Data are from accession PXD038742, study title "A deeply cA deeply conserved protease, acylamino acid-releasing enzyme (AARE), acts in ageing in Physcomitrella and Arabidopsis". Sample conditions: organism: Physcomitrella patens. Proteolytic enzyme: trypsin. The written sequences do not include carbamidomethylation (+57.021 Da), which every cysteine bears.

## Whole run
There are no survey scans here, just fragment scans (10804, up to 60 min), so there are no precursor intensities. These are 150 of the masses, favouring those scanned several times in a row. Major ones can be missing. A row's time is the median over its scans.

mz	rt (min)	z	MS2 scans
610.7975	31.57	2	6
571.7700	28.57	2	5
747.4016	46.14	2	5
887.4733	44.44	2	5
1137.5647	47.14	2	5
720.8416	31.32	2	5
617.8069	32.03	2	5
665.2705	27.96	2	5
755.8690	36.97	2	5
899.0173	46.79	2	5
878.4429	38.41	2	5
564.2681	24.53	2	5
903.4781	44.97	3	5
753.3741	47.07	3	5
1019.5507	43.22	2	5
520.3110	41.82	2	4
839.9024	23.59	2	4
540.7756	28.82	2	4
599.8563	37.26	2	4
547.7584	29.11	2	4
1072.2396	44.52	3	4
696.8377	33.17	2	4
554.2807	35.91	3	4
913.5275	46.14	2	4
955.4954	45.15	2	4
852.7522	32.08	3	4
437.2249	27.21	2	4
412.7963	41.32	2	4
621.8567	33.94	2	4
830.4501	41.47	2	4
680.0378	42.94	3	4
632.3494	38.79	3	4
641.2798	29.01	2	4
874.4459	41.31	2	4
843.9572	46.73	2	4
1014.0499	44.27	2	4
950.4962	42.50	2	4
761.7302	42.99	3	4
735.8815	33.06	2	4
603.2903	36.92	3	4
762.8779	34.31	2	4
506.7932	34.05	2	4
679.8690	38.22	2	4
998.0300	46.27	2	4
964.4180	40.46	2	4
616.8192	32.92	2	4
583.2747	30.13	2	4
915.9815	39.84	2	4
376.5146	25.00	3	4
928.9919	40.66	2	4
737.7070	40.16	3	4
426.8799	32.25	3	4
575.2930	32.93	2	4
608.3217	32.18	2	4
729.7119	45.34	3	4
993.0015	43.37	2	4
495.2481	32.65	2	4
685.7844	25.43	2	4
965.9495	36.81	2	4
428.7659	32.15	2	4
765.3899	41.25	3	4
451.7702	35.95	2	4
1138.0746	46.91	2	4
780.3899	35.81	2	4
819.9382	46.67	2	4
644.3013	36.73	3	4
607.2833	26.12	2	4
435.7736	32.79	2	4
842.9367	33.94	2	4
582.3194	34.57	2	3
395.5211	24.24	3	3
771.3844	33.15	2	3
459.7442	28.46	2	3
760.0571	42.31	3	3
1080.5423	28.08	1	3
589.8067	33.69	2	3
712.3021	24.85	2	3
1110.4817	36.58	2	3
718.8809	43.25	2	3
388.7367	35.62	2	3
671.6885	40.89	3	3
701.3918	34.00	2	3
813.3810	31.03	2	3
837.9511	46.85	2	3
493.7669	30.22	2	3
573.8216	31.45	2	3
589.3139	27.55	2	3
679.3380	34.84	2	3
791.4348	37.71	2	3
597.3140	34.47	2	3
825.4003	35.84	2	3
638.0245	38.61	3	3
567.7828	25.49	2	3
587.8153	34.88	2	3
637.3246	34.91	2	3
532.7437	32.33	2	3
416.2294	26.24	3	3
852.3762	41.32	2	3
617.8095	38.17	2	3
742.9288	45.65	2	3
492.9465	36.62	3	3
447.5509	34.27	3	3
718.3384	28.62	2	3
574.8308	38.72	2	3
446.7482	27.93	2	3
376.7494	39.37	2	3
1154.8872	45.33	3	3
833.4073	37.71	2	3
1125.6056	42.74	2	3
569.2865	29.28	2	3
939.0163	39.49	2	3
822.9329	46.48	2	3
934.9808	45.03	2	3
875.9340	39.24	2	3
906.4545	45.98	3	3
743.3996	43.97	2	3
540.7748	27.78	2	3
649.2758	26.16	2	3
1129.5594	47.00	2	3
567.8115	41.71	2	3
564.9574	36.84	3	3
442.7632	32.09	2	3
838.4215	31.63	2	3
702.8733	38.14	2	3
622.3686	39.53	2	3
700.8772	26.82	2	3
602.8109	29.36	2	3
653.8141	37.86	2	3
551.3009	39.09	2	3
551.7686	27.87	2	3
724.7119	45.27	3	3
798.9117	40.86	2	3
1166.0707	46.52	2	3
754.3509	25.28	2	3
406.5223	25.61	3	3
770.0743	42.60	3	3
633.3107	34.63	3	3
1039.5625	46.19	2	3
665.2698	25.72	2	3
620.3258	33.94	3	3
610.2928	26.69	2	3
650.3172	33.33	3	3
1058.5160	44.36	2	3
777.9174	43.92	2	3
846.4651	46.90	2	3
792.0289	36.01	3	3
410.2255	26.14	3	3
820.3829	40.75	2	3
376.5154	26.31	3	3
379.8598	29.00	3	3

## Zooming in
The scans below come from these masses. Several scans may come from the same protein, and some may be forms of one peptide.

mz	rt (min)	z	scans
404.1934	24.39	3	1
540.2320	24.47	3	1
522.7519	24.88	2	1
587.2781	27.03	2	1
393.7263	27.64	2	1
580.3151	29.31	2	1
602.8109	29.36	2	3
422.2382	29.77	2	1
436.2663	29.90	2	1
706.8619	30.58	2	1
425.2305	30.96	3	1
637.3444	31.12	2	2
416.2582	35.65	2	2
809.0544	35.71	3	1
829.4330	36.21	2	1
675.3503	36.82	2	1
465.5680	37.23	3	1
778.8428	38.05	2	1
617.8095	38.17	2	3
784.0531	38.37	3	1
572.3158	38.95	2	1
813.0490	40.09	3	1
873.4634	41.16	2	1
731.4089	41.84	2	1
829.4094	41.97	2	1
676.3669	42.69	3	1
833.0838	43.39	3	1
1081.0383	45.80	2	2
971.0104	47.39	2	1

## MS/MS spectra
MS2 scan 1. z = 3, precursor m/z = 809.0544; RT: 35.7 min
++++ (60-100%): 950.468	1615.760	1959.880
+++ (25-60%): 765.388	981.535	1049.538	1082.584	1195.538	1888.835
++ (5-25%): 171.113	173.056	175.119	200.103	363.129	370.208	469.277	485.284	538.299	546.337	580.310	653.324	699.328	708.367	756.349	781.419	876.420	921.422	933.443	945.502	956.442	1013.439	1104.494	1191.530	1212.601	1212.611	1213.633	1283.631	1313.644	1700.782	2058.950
Matched peaks: 580.310 = y5; 708.367 = y7; 765.388 = y8; 950.468 = y10; 1049.538 = y11; 1212.601 = y12; 1313.644 = y13; 921.422 = y18(2+); 171.113 = b2; 370.208 = b4; 469.277 = b5; 699.328 = b7; 756.349 = b8; 1013.439 = b10; 876.420 = y9-17; 933.443 = y10-17; 1195.538 = b12-18; 173.056 = int. DG; 200.103 = int. AQ
Hits:
  VAAQVDDGPCVTYVGQGGAGNYVK, very strong

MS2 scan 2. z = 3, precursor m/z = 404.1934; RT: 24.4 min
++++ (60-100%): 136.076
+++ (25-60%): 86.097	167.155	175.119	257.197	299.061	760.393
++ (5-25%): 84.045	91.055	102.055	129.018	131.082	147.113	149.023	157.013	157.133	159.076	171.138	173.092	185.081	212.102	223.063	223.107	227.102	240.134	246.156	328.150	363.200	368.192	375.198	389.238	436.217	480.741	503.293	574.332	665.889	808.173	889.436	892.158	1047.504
Matched peaks: 175.119 = y1; 246.156 = y2; 375.198 = y3; 503.293 = y4; 574.332 = y5; 760.393 = y7; 889.436 = y8; 480.741 = y9(2+); 1047.504 = y10; 436.217 = y8-18(2+); 223.107 = a2; 84.045 = Imm-E-18; 102.055 = Imm-E; 136.076 = Imm-Y
Hits:
  YSAEGEAKEAR, very strong

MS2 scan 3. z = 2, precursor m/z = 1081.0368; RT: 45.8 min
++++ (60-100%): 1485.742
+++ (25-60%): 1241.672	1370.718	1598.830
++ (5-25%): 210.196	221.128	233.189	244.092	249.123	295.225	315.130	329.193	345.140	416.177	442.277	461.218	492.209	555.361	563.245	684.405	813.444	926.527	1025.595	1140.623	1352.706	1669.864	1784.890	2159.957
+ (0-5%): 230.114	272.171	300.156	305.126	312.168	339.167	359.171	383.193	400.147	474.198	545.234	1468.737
Matched peaks: 272.171 = y2; 329.193 = y3; 442.277 = y4; 555.361 = y5; 684.405 = y6; 813.444 = y7; 926.527 = y8; 1025.595 = y9; 1140.623 = y10; 1241.672 = y11; 1370.718 = y12; 1485.742 = y13; 1598.830 = y14; 1669.864 = y15; 1784.890 = y16; 249.123 = b2; 492.209 = b4; 563.245 = b5; 312.168 = y3-17; 1352.706 = y12-18; 359.171 = b3-18; 474.198 = b4-18; 545.234 = b5-18; 221.128 = a2; 230.114 = int. TQ; 244.092 = int. QD; 300.156 = int. DAI; 315.130 = int. QDA; 345.140 = int. TQD; 416.177 = int. TQDA
Hits:
  FTQDAIDETDVLEEILGPR, very strong

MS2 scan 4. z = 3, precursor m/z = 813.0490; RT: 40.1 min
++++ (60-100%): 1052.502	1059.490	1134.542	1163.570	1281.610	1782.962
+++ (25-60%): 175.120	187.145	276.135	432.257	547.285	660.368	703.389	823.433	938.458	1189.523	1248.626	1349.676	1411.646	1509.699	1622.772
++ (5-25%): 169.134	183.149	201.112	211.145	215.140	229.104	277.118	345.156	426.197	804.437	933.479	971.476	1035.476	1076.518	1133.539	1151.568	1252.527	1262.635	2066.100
Matched peaks: 175.120 = y1; 432.257 = y4; 547.285 = y5; 660.368 = y6; 823.433 = y7; 938.458 = y8; 1052.502 = y9; 1151.568 = y10; 1248.626 = y11; 1189.523 = b11; 1035.476 = y9-17; 1134.542 = y10-17; 426.197 = int. PVND
Hits:
  FKDGYM[+15.9949]ISSGSPVNDYIDSAVR, strong

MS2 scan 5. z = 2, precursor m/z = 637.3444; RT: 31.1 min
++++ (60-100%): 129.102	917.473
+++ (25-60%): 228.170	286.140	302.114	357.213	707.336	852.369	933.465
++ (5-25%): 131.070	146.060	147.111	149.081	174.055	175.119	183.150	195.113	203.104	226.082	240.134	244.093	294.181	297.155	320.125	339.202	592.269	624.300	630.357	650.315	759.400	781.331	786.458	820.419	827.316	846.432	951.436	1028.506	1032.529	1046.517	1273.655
Matched peaks: 147.111 = y1; 294.181 = y2; 650.315 = y6; 707.336 = y7; 820.419 = y8; 917.473 = y9; 1046.517 = y10; 228.170 = b2; 357.213 = b3; 129.102 = y1-18; 1028.506 = y10-18; 339.202 = b3-18; 320.125 = int. GDF
Hits:
  VKEPLGPSGDFK, very strong

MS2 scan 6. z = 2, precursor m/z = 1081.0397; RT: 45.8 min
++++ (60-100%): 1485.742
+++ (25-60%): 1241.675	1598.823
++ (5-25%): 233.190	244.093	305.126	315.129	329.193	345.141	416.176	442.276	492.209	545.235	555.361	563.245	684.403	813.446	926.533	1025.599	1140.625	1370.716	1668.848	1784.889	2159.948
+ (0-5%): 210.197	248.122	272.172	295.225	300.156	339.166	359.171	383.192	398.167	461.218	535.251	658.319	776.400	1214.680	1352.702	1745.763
The same precursor as scan 3 and at about the same time. Shared peaks include that scan's y8, y9, y10, y11, y12, y13, y14 and y16.
Matched peaks: 272.172 = y2; 329.193 = y3; 442.276 = y4; 555.361 = y5; 684.403 = y6; 813.446 = y7; 926.533 = y8; 1025.599 = y9; 1140.625 = y10; 1241.675 = y11; 1370.716 = y12; 1485.742 = y13; 1598.823 = y14; 1784.889 = y16; 492.209 = b4; 563.245 = b5; 1352.702 = y12-18; 359.171 = b3-18; 545.235 = b5-18; 658.319 = b6-18; 535.251 = a5; 244.093 = int. QD; 300.156 = int. DAI; 315.129 = int. QDA; 345.141 = int. TQD; 416.176 = int. TQDA
Hits:
  FTQDAIDETDVLEEILGPR, very strong

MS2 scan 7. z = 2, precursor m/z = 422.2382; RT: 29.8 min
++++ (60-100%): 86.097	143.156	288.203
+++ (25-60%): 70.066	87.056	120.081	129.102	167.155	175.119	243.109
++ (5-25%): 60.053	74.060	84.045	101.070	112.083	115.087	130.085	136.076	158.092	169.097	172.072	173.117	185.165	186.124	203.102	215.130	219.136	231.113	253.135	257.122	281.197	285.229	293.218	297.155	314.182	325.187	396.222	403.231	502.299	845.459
Matched peaks: 175.119 = y1; 288.203 = y2; 403.231 = y3; 502.299 = y4; 243.109 = b3; 158.092 = y1-17; 101.070 = a2; 86.097 = Imm-L/I; 87.056 = Imm-N
Hits:
  AGNVVDLR, strong

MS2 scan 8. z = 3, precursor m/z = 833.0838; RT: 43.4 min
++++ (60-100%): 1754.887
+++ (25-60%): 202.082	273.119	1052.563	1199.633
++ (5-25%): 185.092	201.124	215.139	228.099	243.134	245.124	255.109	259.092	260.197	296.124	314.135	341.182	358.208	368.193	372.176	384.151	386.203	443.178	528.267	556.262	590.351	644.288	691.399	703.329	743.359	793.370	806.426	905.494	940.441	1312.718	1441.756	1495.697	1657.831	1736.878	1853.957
Matched peaks: 260.197 = y2; 590.351 = y5; 691.399 = y6; 806.426 = y7; 905.494 = y8; 1052.563 = y9; 1199.633 = y10; 1312.718 = y11; 1441.756 = y12; 1657.831 = y14; 1754.887 = y15; 1853.957 = y16; 202.082 = b3; 273.119 = b4; 386.203 = b5; 644.288 = b7; 743.359 = b8; 1736.878 = y15-18; 255.109 = b4-18; 368.193 = b5-18; 245.124 = a4; 358.208 = a5; 185.092 = int. PS; 215.139 = int. LE-28; 243.134 = int. LE; 259.092 = int. EE; 296.124 = int. PSE-18; 314.135 = int. PSE; 372.176 = int. LEE; 443.178 = int. PSEE; 556.262 = int. PSEEL; 703.329 = int. PSEELF
Hits:
  SGGALEEVPSEELFFVDTSKDIK, very strong

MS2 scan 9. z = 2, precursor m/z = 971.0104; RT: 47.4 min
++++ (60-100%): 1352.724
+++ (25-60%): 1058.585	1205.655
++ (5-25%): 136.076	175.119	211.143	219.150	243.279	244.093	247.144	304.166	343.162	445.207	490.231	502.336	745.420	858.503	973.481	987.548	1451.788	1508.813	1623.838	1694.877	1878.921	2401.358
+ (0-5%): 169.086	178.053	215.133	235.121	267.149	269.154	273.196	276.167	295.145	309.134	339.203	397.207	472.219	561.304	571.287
Matched peaks: 175.119 = y1; 276.167 = y2; 502.336 = y4; 745.420 = y6; 858.503 = y7; 987.548 = y8; 1058.585 = y9; 1205.655 = y10; 1352.724 = y11; 1451.788 = y12; 1508.813 = y13; 1623.838 = y14; 1694.877 = y15; 247.144 = b2; 490.231 = b5; 472.219 = b5-18; 571.287 = b6-18; 219.150 = a2; 244.093 = int. NE; 267.149 = int. FF-28; 295.145 = int. FF; 304.166 = int. GVF; 343.162 = int. VADG
Hits:
  FVADGVFFAELNELLTR, very strong

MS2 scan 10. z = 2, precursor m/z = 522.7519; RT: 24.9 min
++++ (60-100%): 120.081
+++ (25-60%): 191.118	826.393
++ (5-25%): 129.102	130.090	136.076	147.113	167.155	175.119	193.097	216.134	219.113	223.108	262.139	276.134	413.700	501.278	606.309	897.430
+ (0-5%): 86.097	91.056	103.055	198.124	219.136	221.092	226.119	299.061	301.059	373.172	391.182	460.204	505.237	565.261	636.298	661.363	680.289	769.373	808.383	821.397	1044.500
Matched peaks: 147.113 = y1; 262.139 = y2; 391.182 = y3; 606.309 = y5; 769.373 = y6; 826.393 = y7; 413.700 = y7(2+); 897.430 = y8; 219.113 = b2; 276.134 = b3; 129.102 = y1-18; 373.172 = y3-18; 808.383 = y7-18; 191.118 = a2; 1044.500 = prec; 193.097 = int. GY-28; 198.124 = int. SK-18; 216.134 = int. SK; 221.092 = int. GY; 460.204 = int. SKED; 120.081 = Imm-F; 136.076 = Imm-Y
Hits:
  FAGYSKEDK, very strong

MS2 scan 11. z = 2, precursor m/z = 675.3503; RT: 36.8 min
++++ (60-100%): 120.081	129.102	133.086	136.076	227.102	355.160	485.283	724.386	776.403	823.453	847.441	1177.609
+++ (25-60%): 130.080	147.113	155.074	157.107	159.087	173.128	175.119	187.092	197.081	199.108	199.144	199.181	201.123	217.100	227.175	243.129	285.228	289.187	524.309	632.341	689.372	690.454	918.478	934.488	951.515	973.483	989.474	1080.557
Matched peaks: 147.113 = y1; 524.309 = y4; 724.386 = y6; 823.453 = y7; 951.515 = y8; 1080.557 = y9; 1177.609 = y10; 129.102 = y1-18; 934.488 = y8-17; 355.160 = int. PEQ; 136.076 = Imm-Y
Hits:
  ATPEQVAEYTLK, very strong

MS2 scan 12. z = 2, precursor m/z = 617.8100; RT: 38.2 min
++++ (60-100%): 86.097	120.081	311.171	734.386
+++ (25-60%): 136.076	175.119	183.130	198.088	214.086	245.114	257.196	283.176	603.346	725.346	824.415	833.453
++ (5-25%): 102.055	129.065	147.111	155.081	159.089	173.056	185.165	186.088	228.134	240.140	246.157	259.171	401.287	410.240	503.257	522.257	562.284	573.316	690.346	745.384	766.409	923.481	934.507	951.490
Matched peaks: 175.119 = y1; 401.287 = y3; 603.346 = y5; 734.386 = y6; 833.453 = y7; 934.507 = y8; 129.065 = b2; 186.088 = b3; 86.097 = Imm-L/I
Hits:
  AGGDTVMSDIIR, very strong

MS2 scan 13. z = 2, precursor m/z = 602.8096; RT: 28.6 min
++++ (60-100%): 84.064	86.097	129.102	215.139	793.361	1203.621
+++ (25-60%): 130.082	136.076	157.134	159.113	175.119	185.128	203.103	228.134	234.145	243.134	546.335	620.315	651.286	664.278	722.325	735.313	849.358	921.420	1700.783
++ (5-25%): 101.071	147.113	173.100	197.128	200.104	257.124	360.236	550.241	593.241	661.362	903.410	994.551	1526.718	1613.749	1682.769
Matched peaks: 175.119 = y1; 550.241 = y5; 651.286 = y6; 722.325 = y7; 793.361 = y8; 921.420 = y9; 185.128 = b2; 903.410 = y9-18; 157.134 = a2; 86.097 = Imm-L/I; 101.071 = Imm-Q
Hits:
  ALVQAATSAGCR, very strong

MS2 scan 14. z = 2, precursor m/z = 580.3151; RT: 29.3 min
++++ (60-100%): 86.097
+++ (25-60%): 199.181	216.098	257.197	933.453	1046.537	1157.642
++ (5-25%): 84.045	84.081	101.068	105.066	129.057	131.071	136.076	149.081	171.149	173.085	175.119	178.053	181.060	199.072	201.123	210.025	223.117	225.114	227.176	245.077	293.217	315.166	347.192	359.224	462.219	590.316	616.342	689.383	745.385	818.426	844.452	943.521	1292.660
Matched peaks: 347.192 = y3; 462.219 = y4; 590.316 = y5; 689.383 = y6; 818.426 = y7; 933.453 = y8; 1046.537 = y9; 227.176 = b2; 199.181 = a2; 84.045 = Imm-E-18; 84.081 = Imm-K-17; 86.097 = Imm-L/I
Hits:
  ILDEVKDAEK, very strong
Probably mixed in: SQVVEQEIAR (2+), giving 175.119 = y1; 216.098 = b2; 315.166 = b3; 616.342 = y5; 745.385 = y6; 844.452 = y7; 943.521 = y8

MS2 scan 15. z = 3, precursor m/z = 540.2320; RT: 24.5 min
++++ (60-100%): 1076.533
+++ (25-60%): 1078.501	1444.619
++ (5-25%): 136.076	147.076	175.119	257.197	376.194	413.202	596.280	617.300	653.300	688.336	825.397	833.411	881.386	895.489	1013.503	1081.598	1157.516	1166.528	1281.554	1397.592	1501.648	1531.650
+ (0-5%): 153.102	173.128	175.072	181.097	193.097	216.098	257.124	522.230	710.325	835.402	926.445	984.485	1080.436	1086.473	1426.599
Matched peaks: 175.119 = y1; 376.194 = y4; 596.280 = y6; 653.300 = y7; 710.325 = y8; 881.386 = y11; 1166.528 = y13; 1281.554 = y14; 1444.619 = y15; 1531.650 = y16; 175.072 = b2; 1080.436 = b12; 522.230 = y5-17; 1426.599 = y15-18; 147.076 = a2; 136.076 = Imm-Y
Hits:
  SSYDREGGGGGGYGGSR, very strong

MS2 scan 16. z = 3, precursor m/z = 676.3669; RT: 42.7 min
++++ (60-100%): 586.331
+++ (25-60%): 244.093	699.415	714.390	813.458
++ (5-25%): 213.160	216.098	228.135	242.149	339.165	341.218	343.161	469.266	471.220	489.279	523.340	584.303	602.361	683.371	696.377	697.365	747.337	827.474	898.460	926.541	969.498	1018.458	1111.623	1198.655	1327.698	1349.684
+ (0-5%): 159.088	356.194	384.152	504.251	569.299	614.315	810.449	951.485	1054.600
Matched peaks: none made
Hits: not identified

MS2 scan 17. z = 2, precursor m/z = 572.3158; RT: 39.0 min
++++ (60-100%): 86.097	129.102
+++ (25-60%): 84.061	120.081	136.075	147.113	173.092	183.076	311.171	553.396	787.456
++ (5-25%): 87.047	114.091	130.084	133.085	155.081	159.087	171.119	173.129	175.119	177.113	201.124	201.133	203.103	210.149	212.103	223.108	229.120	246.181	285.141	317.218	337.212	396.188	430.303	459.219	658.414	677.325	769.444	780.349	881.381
Matched peaks: 147.113 = y1; 246.181 = y2; 317.218 = y3; 430.303 = y4; 658.414 = y6; 787.456 = y7; 129.102 = y1-18; 769.444 = y7-18; 183.076 = b2-18; 173.092 = a2; 86.097 = Imm-L/I
Hits:
  EAGVEDILAVK, very strong

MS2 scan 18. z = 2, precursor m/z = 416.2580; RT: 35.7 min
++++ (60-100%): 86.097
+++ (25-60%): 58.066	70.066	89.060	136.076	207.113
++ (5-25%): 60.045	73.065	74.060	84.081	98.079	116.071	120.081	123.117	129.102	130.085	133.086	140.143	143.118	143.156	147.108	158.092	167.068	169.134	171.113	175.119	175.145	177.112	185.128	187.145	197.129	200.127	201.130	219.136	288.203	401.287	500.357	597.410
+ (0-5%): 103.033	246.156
Matched peaks: 175.119 = y1; 288.203 = y2; 401.287 = y3; 500.357 = y4; 597.410 = y5; 158.092 = y1-17; 207.113 = a2; 169.134 = int. PV-28; 197.129 = int. PV; 70.066 = Imm-P; 86.097 = Imm-L/I; 136.076 = Imm-Y
Hits:
  AYPVLIR, strong

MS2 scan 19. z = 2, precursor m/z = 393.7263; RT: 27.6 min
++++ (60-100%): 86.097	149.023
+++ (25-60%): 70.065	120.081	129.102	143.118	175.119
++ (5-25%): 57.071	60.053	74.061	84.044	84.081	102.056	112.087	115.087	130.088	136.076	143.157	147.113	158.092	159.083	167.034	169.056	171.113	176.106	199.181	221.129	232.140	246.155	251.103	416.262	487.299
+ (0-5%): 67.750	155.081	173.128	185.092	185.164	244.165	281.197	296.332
Matched peaks: 175.119 = y1; 232.140 = y2; 416.262 = y4; 487.299 = y5; 171.113 = b2; 158.092 = y1-17; 143.118 = a2; 84.044 = Imm-E-18; 86.097 = Imm-L/I; 102.056 = Imm-E; 112.087 = Imm-R-17
Hits:
  LGEAALGR, very strong

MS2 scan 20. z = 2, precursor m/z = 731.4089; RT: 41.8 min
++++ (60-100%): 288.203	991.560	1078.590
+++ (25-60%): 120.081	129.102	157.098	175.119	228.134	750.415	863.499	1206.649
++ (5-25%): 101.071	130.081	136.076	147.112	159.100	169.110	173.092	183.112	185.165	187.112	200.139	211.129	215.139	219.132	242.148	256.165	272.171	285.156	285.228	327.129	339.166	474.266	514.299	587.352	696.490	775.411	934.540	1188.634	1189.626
Matched peaks: 175.119 = y1; 288.203 = y2; 474.266 = y4; 587.352 = y5; 750.415 = y6; 863.499 = y7; 934.540 = y8; 991.560 = y9; 1078.590 = y10; 1206.649 = y11; 157.098 = b2; 256.165 = b3; 1188.634 = y11-18; 1189.626 = y11-17; 129.102 = a2; 200.139 = int. VQ-28; 228.134 = int. VQ; 242.148 = int. GAL; 285.156 = int. GVQ; 101.071 = Imm-Q; 136.076 = Imm-Y
Hits:
  VGVQSGALYLADLR, very strong

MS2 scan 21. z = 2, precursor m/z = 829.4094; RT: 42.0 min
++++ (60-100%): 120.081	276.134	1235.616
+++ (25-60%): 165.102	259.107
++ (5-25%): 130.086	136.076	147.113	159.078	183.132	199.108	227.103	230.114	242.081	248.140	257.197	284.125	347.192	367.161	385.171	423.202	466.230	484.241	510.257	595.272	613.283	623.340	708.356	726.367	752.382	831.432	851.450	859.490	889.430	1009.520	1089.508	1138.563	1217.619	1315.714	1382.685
Matched peaks: 147.113 = y1; 347.192 = y3; 510.257 = y4; 623.340 = y5; 752.382 = y6; 851.450 = y7; 1009.520 = y9; 1138.563 = y10; 1235.616 = y11; 276.134 = b2; 423.202 = b3; 130.086 = y1-17; 259.107 = b2-17; 248.140 = a2; 159.078 = int. GT; 199.108 = int. PE-28; 227.103 = int. PE; 284.125 = int. PEG; 385.171 = int. PEGT; 484.241 = int. PEGTV; 613.283 = int. PEGTVE; 120.081 = Imm-F; 136.076 = Imm-Y
Hits:
  FQFPEGTVELYAEK, very strong

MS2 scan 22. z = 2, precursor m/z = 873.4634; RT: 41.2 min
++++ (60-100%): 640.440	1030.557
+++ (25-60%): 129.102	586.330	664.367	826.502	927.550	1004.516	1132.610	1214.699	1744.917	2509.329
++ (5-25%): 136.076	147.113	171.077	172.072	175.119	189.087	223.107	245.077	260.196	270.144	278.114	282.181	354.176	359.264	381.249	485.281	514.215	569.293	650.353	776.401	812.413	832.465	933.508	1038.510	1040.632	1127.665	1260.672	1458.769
Matched peaks: 147.113 = y1; 260.196 = y2; 359.264 = y3; 640.440 = y6; 826.502 = y8; 927.550 = y9; 1040.632 = y10; 1127.665 = y11; 1214.699 = y12; 1458.769 = y14; 189.087 = b2; 129.102 = y1-18; 171.077 = b2-18; 270.144 = b3-18; 514.215 = b5-18; 282.181 = int. PLA; 381.249 = int. PLAV
Hits:
  STVDESSLTGEPLAVLK, very strong

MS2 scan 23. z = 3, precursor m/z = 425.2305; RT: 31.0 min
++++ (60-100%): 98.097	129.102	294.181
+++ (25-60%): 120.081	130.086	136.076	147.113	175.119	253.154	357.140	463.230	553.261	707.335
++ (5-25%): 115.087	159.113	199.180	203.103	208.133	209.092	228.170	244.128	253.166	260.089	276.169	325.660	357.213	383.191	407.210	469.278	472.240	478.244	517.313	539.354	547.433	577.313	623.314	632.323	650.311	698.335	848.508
Same neutral mass as scan 5, in a different charge state and at about the same time. The peaks in common include that scan's b2, b3, y1, y2, y6 and y7.
Matched peaks: 147.113 = y1; 294.181 = y2; 553.261 = y5; 650.311 = y6; 325.660 = y6(2+); 707.335 = y7; 228.170 = b2; 357.213 = b3; 129.102 = y1-18; 130.086 = y1-17; 276.169 = y2-18; 260.089 = int. SGD; 357.140 = int. PSGD; 120.081 = Imm-F
Hits:
  VKEPLGPSGDFK, very strong

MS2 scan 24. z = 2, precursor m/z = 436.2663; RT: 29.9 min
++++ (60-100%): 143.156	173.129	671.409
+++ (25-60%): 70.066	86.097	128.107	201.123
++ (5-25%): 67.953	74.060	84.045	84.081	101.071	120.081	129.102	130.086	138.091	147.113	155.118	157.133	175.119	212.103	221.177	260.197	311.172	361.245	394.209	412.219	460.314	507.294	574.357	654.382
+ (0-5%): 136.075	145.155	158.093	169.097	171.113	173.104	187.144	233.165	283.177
Matched peaks: 147.113 = y1; 260.197 = y2; 361.245 = y3; 460.314 = y4; 574.357 = y5; 671.409 = y6; 201.123 = b2; 412.219 = b4; 129.102 = y1-18; 130.086 = y1-17; 654.382 = y6-17; 394.209 = b4-18; 173.129 = a2; 212.103 = int. PN; 311.172 = int. PNV; 70.066 = Imm-P; 74.060 = Imm-T; 84.081 = Imm-K-17; 86.097 = Imm-L/I
Hits:
  VTPNVTIK, very strong

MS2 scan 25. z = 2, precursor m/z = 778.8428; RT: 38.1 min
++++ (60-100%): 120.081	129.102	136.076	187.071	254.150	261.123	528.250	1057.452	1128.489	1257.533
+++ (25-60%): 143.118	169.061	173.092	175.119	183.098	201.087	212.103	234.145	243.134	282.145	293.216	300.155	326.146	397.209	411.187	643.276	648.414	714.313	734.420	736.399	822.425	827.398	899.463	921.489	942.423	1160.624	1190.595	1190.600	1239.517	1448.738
Matched peaks: 234.145 = y2; 397.209 = y3; 528.250 = y4; 643.276 = y5; 714.313 = y6; 827.398 = y7; 942.423 = y8; 1057.452 = y9; 1128.489 = y10; 1257.533 = y11; 187.071 = b2; 300.155 = b3; 129.102 = y1-18; 1239.517 = y11-18; 169.061 = b2-18; 282.145 = b3-18; 411.187 = b4-18; 173.092 = int. EA-28; 201.087 = int. EA; 243.134 = int. IE; 136.076 = Imm-Y
Hits:
  EGIEADDLADMYSK, very strong

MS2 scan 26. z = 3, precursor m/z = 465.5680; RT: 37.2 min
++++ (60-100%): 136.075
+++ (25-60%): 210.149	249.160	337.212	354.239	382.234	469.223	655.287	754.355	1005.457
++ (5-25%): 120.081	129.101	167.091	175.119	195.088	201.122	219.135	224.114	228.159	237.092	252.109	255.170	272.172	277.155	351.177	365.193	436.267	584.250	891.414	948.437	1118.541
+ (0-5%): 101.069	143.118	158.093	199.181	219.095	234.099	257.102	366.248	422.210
Matched peaks: 175.119 = y1; 469.223 = y3; 584.250 = y4; 655.287 = y5; 754.355 = y6; 891.414 = y7; 948.437 = y8; 1005.457 = y9; 1118.541 = y10; 277.155 = b2; 158.093 = y1-17; 249.160 = a2; 167.091 = int. GH-28; 195.088 = int. GH; 252.109 = int. GGH; 351.177 = int. GGHV; 365.193 = int. LGGH; 136.075 = Imm-Y
Hits:
  YILGGHVADYMR, very strong

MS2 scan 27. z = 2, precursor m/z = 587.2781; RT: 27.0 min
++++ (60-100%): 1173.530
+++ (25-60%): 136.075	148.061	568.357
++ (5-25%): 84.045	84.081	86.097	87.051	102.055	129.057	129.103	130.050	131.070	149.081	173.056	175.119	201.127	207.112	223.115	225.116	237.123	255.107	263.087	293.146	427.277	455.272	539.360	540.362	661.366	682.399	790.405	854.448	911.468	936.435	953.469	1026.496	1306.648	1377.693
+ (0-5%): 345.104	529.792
Matched peaks: 148.061 = y1; 263.087 = y2; 455.272 = b4; 568.357 = b5; 682.399 = b6; 854.448 = b8; 911.468 = b9; 1026.496 = b10; 130.050 = y1-18; 427.277 = a4; 540.362 = a5; 345.104 = int. GDGD; 84.045 = Imm-E-18; 86.097 = Imm-L/I; 102.055 = Imm-E
Hits:
  RLNAINGDGDE, very strong

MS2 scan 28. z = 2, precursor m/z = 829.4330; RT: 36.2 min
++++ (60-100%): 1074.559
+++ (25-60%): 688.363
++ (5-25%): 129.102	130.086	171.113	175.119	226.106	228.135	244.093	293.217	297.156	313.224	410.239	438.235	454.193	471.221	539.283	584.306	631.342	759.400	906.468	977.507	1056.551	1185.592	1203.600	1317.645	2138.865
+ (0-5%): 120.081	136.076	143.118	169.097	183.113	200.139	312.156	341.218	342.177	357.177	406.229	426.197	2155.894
Matched peaks: 406.229 = y4; 631.342 = y6; 688.363 = y7; 759.400 = y8; 906.468 = y9; 977.507 = y10; 1074.559 = y11; 1203.600 = y12; 1317.645 = y13; 171.113 = b2; 228.135 = b3; 341.218 = b4; 584.306 = b6; 129.102 = y1-18; 130.086 = y1-17; 1056.551 = y11-18; 1185.592 = y12-18; 438.235 = b5-17; 143.118 = a2; 200.139 = a3; 313.224 = a4; 169.097 = int. PA; 244.093 = int. NE; 342.177 = int. GGLN; 357.177 = int. LNE; 120.081 = Imm-F
Hits:
  LGGLNEPAFAGPQSTAK, very strong

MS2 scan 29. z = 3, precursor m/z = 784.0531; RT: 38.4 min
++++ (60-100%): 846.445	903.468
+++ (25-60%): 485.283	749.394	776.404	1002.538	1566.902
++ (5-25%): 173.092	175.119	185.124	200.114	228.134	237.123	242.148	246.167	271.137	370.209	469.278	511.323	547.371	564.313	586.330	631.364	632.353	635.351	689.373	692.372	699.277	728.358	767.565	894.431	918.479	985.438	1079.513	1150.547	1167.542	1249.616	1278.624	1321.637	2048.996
Matched peaks: 564.313 = y5; 635.351 = y6; 692.372 = y7; 749.394 = y8; 846.445 = y9; 903.468 = y10; 1002.538 = y11; 242.148 = b3; 370.209 = b4; 469.278 = b5; 728.358 = b8; 985.438 = b10; 1249.616 = y13-17; 1167.542 = b12-18; 228.134 = int. QV
Hits:
  VAAQVDSGPCVTYVGPGGAGNFVK, very strong

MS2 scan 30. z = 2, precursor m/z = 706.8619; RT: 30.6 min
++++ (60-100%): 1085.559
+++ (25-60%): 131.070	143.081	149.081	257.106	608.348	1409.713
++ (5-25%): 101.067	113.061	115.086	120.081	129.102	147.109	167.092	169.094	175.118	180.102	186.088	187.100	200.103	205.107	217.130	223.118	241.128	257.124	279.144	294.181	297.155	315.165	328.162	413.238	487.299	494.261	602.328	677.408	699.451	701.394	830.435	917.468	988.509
Matched peaks: 175.118 = y1; 487.299 = y4; 602.328 = y5; 701.394 = y6; 830.435 = y7; 917.468 = y8; 988.509 = y9; 1085.559 = y10; 143.081 = b2; 200.103 = b3; 328.162 = b4; 115.086 = a2; 257.124 = int. AGQ; 297.155 = int. QPA
Hits:
  AAGQPASEVDLQAR, very strong

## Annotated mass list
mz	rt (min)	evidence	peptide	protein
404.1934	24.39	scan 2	YSAEGEAKEAR	Fructose-bisphosphate aldolase (A0A2K1LA76)
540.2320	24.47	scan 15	SSYDREGGGGGGYGGSR	PpGRP2
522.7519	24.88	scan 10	FAGYSKEDK	Large ribosomal subunit protein uL18 C-terminal eukaryotes domain-containing protein (A9S013)
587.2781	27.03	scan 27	RLNAINGDGDE	Large ribosomal subunit protein uL18 C-terminal eukaryotes domain-containing protein (A9S013)
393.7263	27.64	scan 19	LGEAALGR	Phospho-2-dehydro-3-deoxyheptonate aldolase (A0A2K1LAI9)
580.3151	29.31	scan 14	ILDEVKDAEK	Uncharacterized protein (A0A2K1K4M2)
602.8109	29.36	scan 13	ALVQAATSAGCR	HMA domain-containing protein (A0A2K1IN20)
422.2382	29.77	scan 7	AGNVVDLR	SAM domain-containing protein (A0A2K1J831)
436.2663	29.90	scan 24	VTPNVTIK	rps7
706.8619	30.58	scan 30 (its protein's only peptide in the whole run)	AAGQPASEVDLQAR	Transducin/WD40 repeat-like superfamily protein (A0A2K1KVJ1) (rests on one peptide)
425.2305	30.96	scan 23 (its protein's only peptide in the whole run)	VKEPLGPSGDFK	a variant or close relative of Photosystem II 10 kDa polypeptide, chloroplastic (A9S7M9) (rests on one peptide)
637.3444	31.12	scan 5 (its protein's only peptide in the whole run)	VKEPLGPSGDFK	a variant or close relative of Photosystem II 10 kDa polypeptide, chloroplastic (A9S7M9) (rests on one peptide)
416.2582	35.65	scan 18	AYPVLIR	Ribosome biogenesis protein NOP53 (A9RJ43)
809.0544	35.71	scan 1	VAAQVDDGPCVTYVGQGGAGNYVK	6-phosphogluconate dehydrogenase, decarboxylating (A9SWZ7)
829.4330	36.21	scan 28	LGGLNEPAFAGPQSTAK	SAM domain-containing protein (A0A2K1J831)
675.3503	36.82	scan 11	ATPEQVAEYTLK	Fructose-bisphosphate aldolase (A0A2K1LA76)
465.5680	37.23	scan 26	YILGGHVADYMR	Large ribosomal subunit protein uL18 C-terminal eukaryotes domain-containing protein (A9S013)
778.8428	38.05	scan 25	EGIEADDLADMYSK	Large ribosomal subunit protein uL18 C-terminal eukaryotes domain-containing protein (A9S013)
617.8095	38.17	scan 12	AGGDTVMSDIIR	HMA domain-containing protein (A0A2K1IN20)
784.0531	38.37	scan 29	VAAQVDSGPCVTYVGPGGAGNFVK	a variant or close relative of 6-phosphogluconate dehydrogenase, decarboxylating (A9SWZ7)
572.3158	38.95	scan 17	EAGVEDILAVK	6-phosphogluconate dehydrogenase, decarboxylating (A9SWZ7)
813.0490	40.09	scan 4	FKDGYM[+15.9949]ISSGSPVNDYIDSAVR	30S ribosomal protein S3, chloroplastic (A9RUL6)
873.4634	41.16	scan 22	STVDESSLTGEPLAVLK	HMA domain-containing protein (A0A2K1IN20)
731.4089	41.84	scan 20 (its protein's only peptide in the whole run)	VGVQSGALYLADLR	BTB domain-containing protein (A9RGW0) (rests on one peptide)
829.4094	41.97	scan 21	FQFPEGTVELYAEK	30S ribosomal protein S3, chloroplastic (A9RUL6)
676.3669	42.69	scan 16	unlabelled	-
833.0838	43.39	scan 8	SGGALEEVPSEELFFVDTSKDIK	Ribosome biogenesis protein NOP53 (A9RJ43)
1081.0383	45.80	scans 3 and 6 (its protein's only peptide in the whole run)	FTQDAIDETDVLEEILGPR	Uncharacterized protein (A0A7I4BVT2) (rests on one peptide)
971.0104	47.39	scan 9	FVADGVFFAELNELLTR	30S ribosomal protein S3, chloroplastic (A9RUL6)

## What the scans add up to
- Scans 1, 17 and 29: 3 peptides of 6-phosphogluconate dehydrogenase, decarboxylating (LOC112286472, A9SWZ7, Physcomitrium patens) or of its close relatives.
- Scans 2 and 11: 2 peptides of Fructose-bisphosphate aldolase (LOC112283970, A0A2K1LA76, Physcomitrium patens). These scans cover residues 274-285 and 371-381 of its 391 residues.
- Scans 4, 9 and 21: 3 peptides of 30S ribosomal protein S3, chloroplastic (LOC112286820, A9RUL6, Physcomitrium patens). These scans cover residues 11-27, 77-90 and 152-173 of its 231 residues.
- Scans 7 and 28: 2 peptides of SAM domain-containing protein (LOC112293656, A0A2K1J831, Physcomitrium patens). These scans cover residues 46-62 and 108-115 of its 241 residues.
- Scans 8 and 18: 2 peptides of Ribosome biogenesis protein NOP53 (LOC112275309, A9RJ43, Physcomitrium patens). These scans cover residues 39-61 and 344-350 of its 411 residues.
- Scans 10, 25, 26 and 27: 4 peptides of Large ribosomal subunit protein uL18 C-terminal eukaryotes domain-containing protein (LOC112283473, A9S013, Physcomitrium patens). These scans cover residues 179-187, 197-208, 228-241 and 283-293 of its 293 residues.
- Scans 12, 13 and 22: 3 peptides of HMA domain-containing protein (LOC112275106, A0A2K1IN20, Physcomitrium patens). These scans cover residues 476-492, 516-527 and 693-704 of its 1007 residues.